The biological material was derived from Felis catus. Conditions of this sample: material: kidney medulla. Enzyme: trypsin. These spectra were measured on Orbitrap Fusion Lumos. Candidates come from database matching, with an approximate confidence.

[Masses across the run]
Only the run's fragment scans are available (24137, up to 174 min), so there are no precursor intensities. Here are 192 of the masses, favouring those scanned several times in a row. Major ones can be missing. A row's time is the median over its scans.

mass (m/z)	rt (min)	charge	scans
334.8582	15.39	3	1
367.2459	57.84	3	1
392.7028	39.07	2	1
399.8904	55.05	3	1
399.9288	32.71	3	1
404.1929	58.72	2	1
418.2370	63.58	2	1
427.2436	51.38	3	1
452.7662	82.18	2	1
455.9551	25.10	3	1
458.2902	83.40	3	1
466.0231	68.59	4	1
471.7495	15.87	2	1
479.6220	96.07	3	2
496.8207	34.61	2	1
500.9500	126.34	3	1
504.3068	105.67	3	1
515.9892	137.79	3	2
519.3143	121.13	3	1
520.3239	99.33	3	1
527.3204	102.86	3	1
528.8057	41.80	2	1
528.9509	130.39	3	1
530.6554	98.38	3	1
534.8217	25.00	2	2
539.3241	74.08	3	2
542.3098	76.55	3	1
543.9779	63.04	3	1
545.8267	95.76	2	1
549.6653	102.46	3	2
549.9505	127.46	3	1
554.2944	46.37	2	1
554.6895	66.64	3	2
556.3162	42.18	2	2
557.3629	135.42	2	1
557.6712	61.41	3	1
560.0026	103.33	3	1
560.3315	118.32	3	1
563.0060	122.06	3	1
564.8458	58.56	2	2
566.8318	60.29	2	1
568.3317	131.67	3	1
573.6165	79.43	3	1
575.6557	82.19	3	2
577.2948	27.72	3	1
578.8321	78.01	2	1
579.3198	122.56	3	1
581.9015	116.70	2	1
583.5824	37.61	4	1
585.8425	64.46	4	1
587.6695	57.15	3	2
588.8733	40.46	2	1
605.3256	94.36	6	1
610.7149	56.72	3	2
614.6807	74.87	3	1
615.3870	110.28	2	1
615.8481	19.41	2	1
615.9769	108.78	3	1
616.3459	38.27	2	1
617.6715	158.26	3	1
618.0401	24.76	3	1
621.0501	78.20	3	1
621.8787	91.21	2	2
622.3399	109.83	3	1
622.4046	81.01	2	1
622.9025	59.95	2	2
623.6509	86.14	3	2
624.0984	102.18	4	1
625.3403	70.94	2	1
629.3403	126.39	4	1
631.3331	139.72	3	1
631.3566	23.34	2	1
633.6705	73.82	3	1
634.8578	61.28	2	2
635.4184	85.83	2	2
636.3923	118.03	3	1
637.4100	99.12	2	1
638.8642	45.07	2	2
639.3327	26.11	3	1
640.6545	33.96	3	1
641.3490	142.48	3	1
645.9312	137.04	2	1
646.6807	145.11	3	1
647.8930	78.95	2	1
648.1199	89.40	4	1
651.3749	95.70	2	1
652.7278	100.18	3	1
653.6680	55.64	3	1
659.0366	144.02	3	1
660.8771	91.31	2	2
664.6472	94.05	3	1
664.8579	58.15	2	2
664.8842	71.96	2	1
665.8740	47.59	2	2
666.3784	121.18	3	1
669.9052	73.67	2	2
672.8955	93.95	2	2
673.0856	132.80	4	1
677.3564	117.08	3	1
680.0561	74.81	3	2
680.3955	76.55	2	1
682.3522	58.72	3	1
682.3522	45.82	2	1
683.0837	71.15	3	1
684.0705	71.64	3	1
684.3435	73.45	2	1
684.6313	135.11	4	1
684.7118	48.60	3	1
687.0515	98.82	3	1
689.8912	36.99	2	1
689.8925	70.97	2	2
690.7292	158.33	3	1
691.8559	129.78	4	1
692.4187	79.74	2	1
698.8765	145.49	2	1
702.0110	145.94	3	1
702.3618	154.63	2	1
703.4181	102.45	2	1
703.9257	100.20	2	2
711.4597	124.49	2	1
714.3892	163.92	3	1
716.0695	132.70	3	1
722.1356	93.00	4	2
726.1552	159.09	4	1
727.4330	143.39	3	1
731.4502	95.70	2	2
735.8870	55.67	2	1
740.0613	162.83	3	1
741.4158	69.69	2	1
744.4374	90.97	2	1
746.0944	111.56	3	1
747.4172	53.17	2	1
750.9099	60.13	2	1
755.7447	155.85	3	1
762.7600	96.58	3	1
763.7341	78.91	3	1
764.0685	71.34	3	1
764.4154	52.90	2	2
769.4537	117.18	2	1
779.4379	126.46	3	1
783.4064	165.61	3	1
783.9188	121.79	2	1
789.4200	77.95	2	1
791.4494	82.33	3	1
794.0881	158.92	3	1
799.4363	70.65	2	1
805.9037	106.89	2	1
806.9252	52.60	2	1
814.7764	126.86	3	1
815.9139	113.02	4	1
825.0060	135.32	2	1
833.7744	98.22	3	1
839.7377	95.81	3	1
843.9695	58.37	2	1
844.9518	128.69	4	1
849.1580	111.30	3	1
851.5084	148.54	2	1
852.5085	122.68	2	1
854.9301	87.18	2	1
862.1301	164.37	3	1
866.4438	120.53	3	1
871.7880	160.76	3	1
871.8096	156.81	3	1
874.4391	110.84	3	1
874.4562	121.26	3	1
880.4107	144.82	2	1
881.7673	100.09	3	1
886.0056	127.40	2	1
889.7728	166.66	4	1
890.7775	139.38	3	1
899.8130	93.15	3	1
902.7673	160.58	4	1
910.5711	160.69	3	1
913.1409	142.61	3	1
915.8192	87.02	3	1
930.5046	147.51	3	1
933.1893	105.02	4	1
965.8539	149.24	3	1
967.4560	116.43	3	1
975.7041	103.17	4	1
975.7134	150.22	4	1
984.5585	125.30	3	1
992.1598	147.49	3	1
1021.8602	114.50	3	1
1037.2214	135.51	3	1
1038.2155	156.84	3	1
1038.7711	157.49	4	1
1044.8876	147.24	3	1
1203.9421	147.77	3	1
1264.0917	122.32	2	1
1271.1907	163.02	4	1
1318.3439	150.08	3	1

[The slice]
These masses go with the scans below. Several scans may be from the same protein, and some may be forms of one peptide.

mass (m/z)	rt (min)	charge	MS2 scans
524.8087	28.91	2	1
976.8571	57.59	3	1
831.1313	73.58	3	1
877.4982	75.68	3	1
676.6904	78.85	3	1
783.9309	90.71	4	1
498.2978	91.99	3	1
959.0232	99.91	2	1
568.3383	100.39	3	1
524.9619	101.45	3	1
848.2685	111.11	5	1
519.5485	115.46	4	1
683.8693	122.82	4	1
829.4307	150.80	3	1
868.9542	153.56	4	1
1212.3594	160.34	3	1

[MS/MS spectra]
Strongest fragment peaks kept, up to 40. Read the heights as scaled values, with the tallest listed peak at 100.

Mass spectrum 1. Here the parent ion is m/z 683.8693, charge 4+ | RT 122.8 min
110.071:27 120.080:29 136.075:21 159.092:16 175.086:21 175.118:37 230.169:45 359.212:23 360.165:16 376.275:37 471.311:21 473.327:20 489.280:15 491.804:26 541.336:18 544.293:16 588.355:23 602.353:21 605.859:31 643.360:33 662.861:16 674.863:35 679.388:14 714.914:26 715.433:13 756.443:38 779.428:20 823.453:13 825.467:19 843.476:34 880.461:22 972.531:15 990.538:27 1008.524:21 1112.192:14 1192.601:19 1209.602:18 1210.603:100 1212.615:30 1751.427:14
Fragment ions: 376.275 is y1; 491.804 is y7²⁺; 541.336 is y8²⁺; 605.859 is y9²⁺; 679.388 is y10²⁺; 714.914 is y11²⁺; 779.428 is y12²⁺; 471.311 is b2; 602.353 is b3; 715.433 is b4; 120.080 is imm. F; 230.169 is cleaved tag
Sequence: [TMT6plex]-IQMLDDTQEAFEVPQRAPGK[TMT6plex] selected as M+1, probability 0.95

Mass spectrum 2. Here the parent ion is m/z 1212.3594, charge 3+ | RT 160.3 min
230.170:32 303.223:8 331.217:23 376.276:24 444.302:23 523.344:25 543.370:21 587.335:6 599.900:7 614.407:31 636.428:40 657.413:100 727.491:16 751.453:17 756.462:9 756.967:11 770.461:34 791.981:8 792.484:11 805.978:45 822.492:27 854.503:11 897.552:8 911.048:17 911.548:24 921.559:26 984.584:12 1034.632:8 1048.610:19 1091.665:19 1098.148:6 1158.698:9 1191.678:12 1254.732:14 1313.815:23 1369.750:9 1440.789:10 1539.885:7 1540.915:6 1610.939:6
Fragment ions: 376.276 is y1; 523.344 is y2; 636.428 is y3; 751.453 is y4; 822.492 is y5; 921.559 is y6; 1091.665 is y8; 1254.732 is y9; 1369.750 is y10; 1440.789 is y11; 331.217 is b1; 444.302 is b2; 543.370 is b3; 614.407 is b4; 727.491 is b5; 599.900 is b7²⁺; 1313.815 is b8; 657.413 is b8²⁺; 770.461 is b10²⁺; 1610.939 is b11; 805.978 is b11²⁺; 854.503 is b12²⁺; 911.048 is b13²⁺; 984.584 is b14²⁺; 1048.610 is b15²⁺; 1098.148 is b16²⁺; 303.223 is a1; 587.335 is internal-NK[TMT6plex]D; 230.170 is cleaved tag; 911.548 is b13²⁺+i
Sequence: [TMT6plex]-TIVAINK[TMT6plex]DPEAPIFQVADYGIVADLFK[TMT6plex], probability 0.99

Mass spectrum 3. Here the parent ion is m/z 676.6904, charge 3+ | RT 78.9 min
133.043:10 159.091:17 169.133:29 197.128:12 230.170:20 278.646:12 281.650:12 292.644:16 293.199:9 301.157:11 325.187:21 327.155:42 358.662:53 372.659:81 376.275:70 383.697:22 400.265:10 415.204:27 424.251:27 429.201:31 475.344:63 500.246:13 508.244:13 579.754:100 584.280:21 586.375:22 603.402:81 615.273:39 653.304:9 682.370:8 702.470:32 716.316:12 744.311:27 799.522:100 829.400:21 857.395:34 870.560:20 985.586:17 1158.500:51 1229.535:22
Fragment ions: 376.275 is y1; 475.344 is y2; 603.402 is y3; 702.470 is y4; 799.522 is y5; 400.265 is y5²⁺; 870.560 is y6; 985.586 is y7; 424.251 is b2; 584.280 is b3; 292.644 is b3²⁺; 744.311 is b4; 372.659 is b4²⁺; 857.395 is b5; 429.201 is b5²⁺; 1158.500 is b7; 579.754 is b7²⁺; 1229.535 is b8; 615.273 is b8²⁺; 586.375 is y3-NH3; 716.316 is a4; 829.400 is a5; 169.133 is internal-PV-CO; 197.128 is internal-PV; 325.187 is internal-PVQ; 133.043 is imm. C(cam); 159.091 is imm. W; 230.170 is cleaved tag
Sequence: [TMT6plex]-GHC[Carbamidomethyl]C[Carbamidomethyl]LWDAPVQVK[TMT6plex], probability 0.99

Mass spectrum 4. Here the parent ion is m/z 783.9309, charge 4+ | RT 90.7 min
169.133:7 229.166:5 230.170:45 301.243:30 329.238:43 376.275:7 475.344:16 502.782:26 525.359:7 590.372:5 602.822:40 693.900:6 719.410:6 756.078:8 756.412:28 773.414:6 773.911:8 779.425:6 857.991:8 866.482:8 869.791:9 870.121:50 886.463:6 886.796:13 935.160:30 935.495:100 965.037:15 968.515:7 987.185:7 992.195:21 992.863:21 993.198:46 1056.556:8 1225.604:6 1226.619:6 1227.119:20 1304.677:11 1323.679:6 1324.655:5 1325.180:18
Fragment ions: 376.275 is y1; 475.344 is y2; 590.372 is y3; 719.410 is y4; 502.782 is y6²⁺; 602.822 is y8²⁺; 756.412 is y15³⁺; 1304.677 is y18²⁺; 870.121 is y18³⁺; 935.495 is y20³⁺; 329.238 is b1; 525.359 is b3; 866.482 is b6; 693.900 is b8²⁺; 857.991 is b11²⁺; 965.037 is b13²⁺; 886.796 is b19³⁺; 1056.556 is b15-NH3²⁺; 301.243 is a1; 779.425 is precursor-H2O⁴⁺; 230.170 is cleaved tag
Sequence: [TMT6plex]-VPVPEDK[TMT6plex]YTVQVDAEEREDVK[TMT6plex], probability 0.99

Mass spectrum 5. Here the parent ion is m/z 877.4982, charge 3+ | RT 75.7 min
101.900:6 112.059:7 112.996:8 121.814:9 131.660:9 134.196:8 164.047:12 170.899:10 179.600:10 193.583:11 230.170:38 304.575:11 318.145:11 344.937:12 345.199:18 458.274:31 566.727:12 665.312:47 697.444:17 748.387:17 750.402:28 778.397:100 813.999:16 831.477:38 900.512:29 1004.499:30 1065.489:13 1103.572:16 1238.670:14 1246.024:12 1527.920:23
Fragment ions: 831.477 is y5; 1527.920 is y9; 813.999 is y10²⁺; 345.199 is b1; 748.387 is b4; 1004.499 is b6; 1103.572 is b7; 900.512 is b11²⁺; 697.444 is internal-PELK[TMT6plex]; 230.170 is cleaved tag
Sequence: [TMT6plex]-DFQQQQVPELK[TMT6plex]PTEQK[TMT6plex], probability 0.90

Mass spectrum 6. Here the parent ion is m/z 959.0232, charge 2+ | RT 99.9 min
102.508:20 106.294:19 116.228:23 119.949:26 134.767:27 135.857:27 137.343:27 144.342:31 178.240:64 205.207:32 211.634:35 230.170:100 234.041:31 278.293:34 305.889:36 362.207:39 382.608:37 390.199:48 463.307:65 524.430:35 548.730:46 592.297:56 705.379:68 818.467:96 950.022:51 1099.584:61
Fragment ions: 463.307 is y2; 1099.584 is y8; 390.199 is b1; 592.297 is b3; 705.379 is b4; 818.467 is b5; 362.207 is a1; 950.022 is precursor-H2O²⁺; 230.170 is cleaved tag
Sequence: [TMT6plex]-C[Carbamidomethyl]TTLISSEGYISK[TMT6plex], probability 0.90

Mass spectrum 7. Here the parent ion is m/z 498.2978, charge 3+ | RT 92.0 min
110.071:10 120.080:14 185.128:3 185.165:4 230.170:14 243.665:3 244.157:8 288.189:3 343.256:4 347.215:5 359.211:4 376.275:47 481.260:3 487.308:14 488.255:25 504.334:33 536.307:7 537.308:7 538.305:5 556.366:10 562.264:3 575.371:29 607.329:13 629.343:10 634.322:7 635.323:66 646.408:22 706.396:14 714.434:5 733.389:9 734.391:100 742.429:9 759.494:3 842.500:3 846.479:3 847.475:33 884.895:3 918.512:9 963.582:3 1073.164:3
Fragment ions: 376.275 is y1; 504.334 is y2; 575.371 is y3; 288.189 is y3²⁺; 646.408 is y4; 759.494 is y5; 359.211 is b1; 488.255 is b2; 635.323 is b3; 734.391 is b4; 847.475 is b5; 918.512 is b6; 487.308 is y2-NH3; 244.157 is y2-NH3²⁺; 607.329 is a3; 706.396 is a4; 185.128 is internal-LA; 120.080 is imm. F; 230.170 is cleaved tag
Sequence: [TMT6plex]-EEFVLAAQK[TMT6plex], probability 0.99

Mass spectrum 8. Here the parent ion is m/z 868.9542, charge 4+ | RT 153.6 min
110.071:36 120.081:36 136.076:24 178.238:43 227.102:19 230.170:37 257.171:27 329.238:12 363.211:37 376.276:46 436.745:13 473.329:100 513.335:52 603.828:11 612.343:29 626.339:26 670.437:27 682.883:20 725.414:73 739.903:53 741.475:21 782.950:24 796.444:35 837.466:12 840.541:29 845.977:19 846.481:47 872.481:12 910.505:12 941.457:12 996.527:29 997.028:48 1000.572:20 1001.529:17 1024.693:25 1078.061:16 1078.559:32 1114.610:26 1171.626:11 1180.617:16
Fragment ions: 376.276 is y1; 513.335 is y2; 257.171 is y2²⁺; 725.414 is y4; 363.211 is y4²⁺; 872.481 is y5; 436.745 is y5²⁺; 1001.529 is y6; 1171.626 is y8; 941.457 is y14²⁺; 329.238 is b1; 670.437 is b4; 741.475 is b5; 840.541 is b6; 1000.572 is b7; 1114.610 is b8; 626.339 is b9²⁺; 682.883 is b10²⁺; 739.903 is b11²⁺; 796.444 is b12²⁺; 845.977 is b13²⁺; 910.505 is b14²⁺; 996.527 is b16²⁺; 1078.061 is b17²⁺; 837.466 is b13-NH3²⁺; 110.071 is imm. H; 120.081 is imm. F; 136.076 is imm. Y; 230.170 is cleaved tag; 997.028 is b16²⁺+i; 1078.559 is b17²⁺+i
Sequence: [TMT6plex]-VLLDAVC[Carbamidomethyl]NHLNLVEGDYFGLEFPDHK[TMT6plex], probability 0.99

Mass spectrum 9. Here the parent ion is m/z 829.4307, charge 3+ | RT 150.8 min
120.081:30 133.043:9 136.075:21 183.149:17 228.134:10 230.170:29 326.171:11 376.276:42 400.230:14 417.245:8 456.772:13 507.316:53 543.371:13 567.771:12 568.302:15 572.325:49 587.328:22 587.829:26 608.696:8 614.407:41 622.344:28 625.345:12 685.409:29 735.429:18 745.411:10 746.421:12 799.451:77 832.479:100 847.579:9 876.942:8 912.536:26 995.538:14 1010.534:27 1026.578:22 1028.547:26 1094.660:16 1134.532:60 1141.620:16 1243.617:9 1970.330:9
Fragment ions: 376.276 is y1; 507.316 is y2; 622.344 is y3; 735.429 is y4; 832.479 is y5; 995.538 is y6; 572.325 is b3; 685.409 is b4; 799.451 is b5; 912.536 is b6; 1026.578 is b7; 228.134 is internal-LN; 326.171 is internal-PLD; 120.081 is imm. F; 133.043 is imm. C(cam); 136.075 is imm. Y; 230.170 is cleaved tag
Sequence: [TMT6plex]-DLNININFAC[Carbamidomethyl]SYPLDMK[TMT6plex], probability 0.99

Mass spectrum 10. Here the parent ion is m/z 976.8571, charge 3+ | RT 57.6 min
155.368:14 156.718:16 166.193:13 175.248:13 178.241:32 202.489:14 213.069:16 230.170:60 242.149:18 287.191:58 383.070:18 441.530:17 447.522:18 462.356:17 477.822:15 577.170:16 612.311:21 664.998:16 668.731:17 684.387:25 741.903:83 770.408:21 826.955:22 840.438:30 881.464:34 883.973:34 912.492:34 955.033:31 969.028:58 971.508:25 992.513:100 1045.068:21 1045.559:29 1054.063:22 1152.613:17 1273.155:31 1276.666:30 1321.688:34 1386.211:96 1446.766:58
Fragment ions: 612.311 is y6; 992.513 is y10; 1276.666 is y13; 1446.766 is y15; 1045.068 is y19²⁺; 1152.613 is y22²⁺; 1273.155 is y25²⁺; 1321.688 is y26²⁺; 881.464 is y26³⁺; 287.191 is b1; 840.438 is b8; 684.387 is b11²⁺; 741.903 is b12²⁺; 770.408 is b13²⁺; 826.955 is b14²⁺; 883.973 is b15²⁺; 912.492 is b16²⁺; 969.028 is b17²⁺; 1054.063 is b19²⁺; 1045.559 is b19-NH3²⁺; 230.170 is cleaved tag
Sequence: [TMT6plex]-GPP[Oxidation]GAAGSP[Oxidation]GK[TMT6plex]DGLNGLP[Oxidation]GPIGP[Oxidation]P[Oxidation]GPR, probability 0.30 or [TMT6plex]-GPP[Oxidation]GAAGSP[Oxidation]GK[TMT6plex]DGLNGLP[Oxidation]GPIGPP[Oxidation]GP[Oxidation]R, probability 0.30

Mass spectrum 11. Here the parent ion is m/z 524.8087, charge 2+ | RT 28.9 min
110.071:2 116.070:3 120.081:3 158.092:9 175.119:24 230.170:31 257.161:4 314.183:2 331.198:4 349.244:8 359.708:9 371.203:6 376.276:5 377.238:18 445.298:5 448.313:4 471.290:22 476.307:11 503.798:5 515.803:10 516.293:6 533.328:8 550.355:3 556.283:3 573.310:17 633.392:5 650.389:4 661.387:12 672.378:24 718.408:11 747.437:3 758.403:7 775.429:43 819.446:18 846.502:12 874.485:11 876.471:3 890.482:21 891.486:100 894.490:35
Fragment ions: 175.119 is y1; 516.293 is y5; 573.310 is y6; 672.378 is y7; 377.238 is b1; 476.307 is b2; 533.328 is b3; 661.387 is b4; 718.408 is b5; 775.429 is b6; 158.092 is y1-NH3; 257.161 is y2-NH3; 314.183 is y3-NH3; 371.203 is y4-NH3; 556.283 is y6-NH3; 758.403 is b6-NH3; 349.244 is a1; 448.313 is a2; 633.392 is a4; 747.437 is a6; 515.803 is precursor-H2O²⁺; 120.081 is imm. F; 230.170 is cleaved tag
Sequence: [TMT6plex]-FVGQGGVR, probability 0.99

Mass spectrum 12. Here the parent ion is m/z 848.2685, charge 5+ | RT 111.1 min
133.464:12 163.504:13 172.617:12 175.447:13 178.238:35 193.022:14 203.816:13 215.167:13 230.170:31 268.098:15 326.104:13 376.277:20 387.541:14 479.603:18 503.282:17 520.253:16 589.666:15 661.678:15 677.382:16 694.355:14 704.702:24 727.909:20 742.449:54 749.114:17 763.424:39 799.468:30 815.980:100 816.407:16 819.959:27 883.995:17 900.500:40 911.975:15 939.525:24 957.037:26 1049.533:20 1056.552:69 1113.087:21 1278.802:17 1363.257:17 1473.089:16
Fragment ions: 376.277 is y1; 742.449 is y9²⁺; 799.468 is y10²⁺; 900.500 is y12²⁺; 957.037 is y13²⁺; 677.382 is b8²⁺; 727.909 is b9²⁺; 763.424 is b10²⁺; 819.959 is b11²⁺; 883.995 is b12²⁺; 589.666 is b12³⁺; 1056.552 is b15²⁺; 704.702 is b15³⁺; 1113.087 is b16²⁺; 230.170 is cleaved tag
Sequence: [TMT6plex]-HTGENVK[TMT6plex]ETAIQTEDLVISDNPK[TMT6plex]EPQADLK[TMT6plex] selected as M+1, probability 0.90

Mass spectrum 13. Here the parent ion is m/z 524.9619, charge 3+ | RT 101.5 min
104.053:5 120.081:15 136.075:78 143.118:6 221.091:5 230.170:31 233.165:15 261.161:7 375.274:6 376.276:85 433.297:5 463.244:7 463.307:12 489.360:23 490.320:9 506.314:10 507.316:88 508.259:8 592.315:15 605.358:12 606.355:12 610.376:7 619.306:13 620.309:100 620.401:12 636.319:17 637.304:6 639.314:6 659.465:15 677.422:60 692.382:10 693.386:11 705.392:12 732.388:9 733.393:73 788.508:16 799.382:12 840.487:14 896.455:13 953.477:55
Fragment ions: 376.276 is y1; 507.316 is y2; 620.401 is y3; 677.422 is y4; 840.487 is y5; 620.309 is b4; 733.393 is b5; 896.455 is b6; 953.477 is b7; 592.315 is a4; 221.091 is internal-YG; 104.053 is imm. M; 136.075 is imm. Y; 230.170 is cleaved tag
Sequence: [TMT6plex]-SSSEIYGLMK[TMT6plex], probability 0.99

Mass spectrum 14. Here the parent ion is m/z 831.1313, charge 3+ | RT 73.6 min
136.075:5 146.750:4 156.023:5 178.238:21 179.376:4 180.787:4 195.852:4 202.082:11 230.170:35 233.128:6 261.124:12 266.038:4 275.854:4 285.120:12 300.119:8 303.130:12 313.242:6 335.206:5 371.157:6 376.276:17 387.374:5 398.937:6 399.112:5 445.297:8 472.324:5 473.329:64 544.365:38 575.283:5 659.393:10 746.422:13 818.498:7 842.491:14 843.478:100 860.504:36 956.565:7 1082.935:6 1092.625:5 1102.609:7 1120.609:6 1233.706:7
Fragment ions: 376.276 is y1; 473.329 is y2; 544.365 is y3; 659.393 is y4; 746.422 is y5; 843.478 is y6; 956.565 is y7; 202.082 is b2; 303.130 is b3; 860.504 is b6; 1233.706 is b9; 285.120 is b3-H2O; 842.491 is b6-H2O; 1102.609 is b8-H2O; 233.128 is internal-PY-CO; 261.124 is internal-PY; 300.119 is internal-PSD; 371.157 is internal-PSDA; 445.297 is internal-SK[TMT6plex]; 575.283 is internal-PYISN; 136.075 is imm. Y; 230.170 is cleaved tag
Sequence: SNTISK[TMT6plex]PYISNTLPSDAPK[TMT6plex], probability 0.99

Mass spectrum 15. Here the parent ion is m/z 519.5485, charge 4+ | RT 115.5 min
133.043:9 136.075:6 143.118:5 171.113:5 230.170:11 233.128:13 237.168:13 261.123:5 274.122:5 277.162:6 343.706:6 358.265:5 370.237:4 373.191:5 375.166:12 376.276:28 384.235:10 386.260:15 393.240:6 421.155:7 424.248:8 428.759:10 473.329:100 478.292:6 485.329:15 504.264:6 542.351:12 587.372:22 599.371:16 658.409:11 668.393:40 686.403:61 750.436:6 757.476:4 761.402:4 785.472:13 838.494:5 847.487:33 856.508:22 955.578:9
Fragment ions: 376.276 is y1; 473.329 is y2; 237.168 is y2²⁺; 587.372 is y3; 750.436 is y4; 847.487 is y5; 424.248 is y5²⁺; 504.264 is y6²⁺; 386.260 is b2; 485.329 is b3; 542.351 is b4; 599.371 is b5; 686.403 is b6; 785.472 is b7; 856.508 is b8; 955.578 is b9; 668.393 is b6-H2O; 838.494 is b8-H2O; 358.265 is a2; 658.409 is a6; 757.476 is a7; 143.118 is internal-VA-CO; 171.113 is internal-VA; 233.128 is internal-PY-CO; 261.123 is internal-PY; 274.122 is internal-LC[Carbamidomethyl]; 373.191 is internal-VLC[Carbamidomethyl]; 375.166 is internal-PYN; 421.155 is internal-C[Carbamidomethyl]PY; 133.043 is imm. C(cam); 136.075 is imm. Y; 230.170 is cleaved tag
Sequence: [TMT6plex]-GVVGGSVAVLC[Carbamidomethyl]PYNPK[TMT6plex], probability 0.99

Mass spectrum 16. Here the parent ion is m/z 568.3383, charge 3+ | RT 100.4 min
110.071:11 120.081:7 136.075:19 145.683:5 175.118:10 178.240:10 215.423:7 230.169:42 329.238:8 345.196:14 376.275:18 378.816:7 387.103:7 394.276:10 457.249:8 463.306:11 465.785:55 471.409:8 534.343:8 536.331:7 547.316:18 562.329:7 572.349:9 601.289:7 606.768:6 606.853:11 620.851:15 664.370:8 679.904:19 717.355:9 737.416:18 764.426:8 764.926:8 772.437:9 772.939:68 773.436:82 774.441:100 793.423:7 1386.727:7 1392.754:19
Fragment ions: 376.275 is y1; 463.306 is y2; 773.436 is y4; 679.904 is y7²⁺; 345.196 is b1; 465.785 is b4²⁺; 547.316 is b5²⁺; 620.851 is b6²⁺; 664.370 is b7²⁺; 562.329 is precursor-H2O³⁺; 120.081 is imm. F; 136.075 is imm. Y; 230.169 is cleaved tag
Sequence: [TMT6plex]-DLK[TMT6plex]DYFSK[TMT6plex], probability 0.98

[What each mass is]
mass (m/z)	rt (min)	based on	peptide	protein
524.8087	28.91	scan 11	[TMT6plex]-FVGQGGVR	UMOD
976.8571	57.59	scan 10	[TMT6plex]-GPP[Oxidation]GAAGSP[Oxidation]GK[TMT6plex]DGLNGLP[Oxidation]GPIGP[Oxidation]P[Oxidation]GPR (only a guess)	COL1A1, if the peptide is right
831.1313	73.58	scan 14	SNTISK[TMT6plex]PYISNTLPSDAPK[TMT6plex]	COBLL1
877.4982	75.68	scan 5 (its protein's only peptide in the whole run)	[TMT6plex]-DFQQQQVPELK[TMT6plex]PTEQK[TMT6plex]	SYNE2 (rests on one peptide)
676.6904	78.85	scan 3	[TMT6plex]-GHC[Carbamidomethyl]C[Carbamidomethyl]LWDAPVQVK[TMT6plex]	UMOD
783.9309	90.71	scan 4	[TMT6plex]-VPVPEDK[TMT6plex]YTVQVDAEEREDVK[TMT6plex]	ATP5PD
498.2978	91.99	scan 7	[TMT6plex]-EEFVLAAQK[TMT6plex]	SLC25A13
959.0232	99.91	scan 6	[TMT6plex]-C[Carbamidomethyl]TTLISSEGYISK[TMT6plex]	PIGR
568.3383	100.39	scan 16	[TMT6plex]-DLK[TMT6plex]DYFSK[TMT6plex]	HNRNPD
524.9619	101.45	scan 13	[TMT6plex]-SSSEIYGLMK[TMT6plex]	glycerol kinase (A0ABI7YSC8)
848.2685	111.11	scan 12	[TMT6plex]-HTGENVK[TMT6plex]ETAIQTEDLVISDNPK[TMT6plex]EPQADLK[TMT6plex] selected as M+1	COBLL1
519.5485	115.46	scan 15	[TMT6plex]-GVVGGSVAVLC[Carbamidomethyl]PYNPK[TMT6plex]	PIGR
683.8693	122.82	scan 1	[TMT6plex]-IQMLDDTQEAFEVPQRAPGK[TMT6plex] selected as M+1	FARP1
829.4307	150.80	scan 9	[TMT6plex]-DLNININFAC[Carbamidomethyl]SYPLDMK[TMT6plex]	UMOD
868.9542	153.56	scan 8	[TMT6plex]-VLLDAVC[Carbamidomethyl]NHLNLVEGDYFGLEFPDHK[TMT6plex]	FARP1
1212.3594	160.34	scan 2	[TMT6plex]-TIVAINK[TMT6plex]DPEAPIFQVADYGIVADLFK[TMT6plex]	ETFA

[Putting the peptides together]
- Scans 1 and 8: 2 peptides of FERM, ARHGEF and pleckstrin domain-containing protein 1 (FARP1, A0ABI7YJ78). These scans cover residues 44-89 of its 1056 residues.
- Scans 3, 9 and 11: 3 peptides of Uromodulin (UMOD, A0ABI7Z939). These scans cover residues 207-214, 255-267 and 417-433 of its 642 residues.
- Scans 6 and 15: 2 peptides of Polymeric immunoglobulin receptor (PIGR, A0ABI7W8F2). These scans cover residues 64-76 and 360-375 of its 760 residues.
- Scans 12 and 14: 2 peptides of Cordon-bleu ubiquitin-like domain-containing protein (COBLL1, A0ABI7ZK83). These scans cover residues 362-380 and 898-927 of its 1258 residues.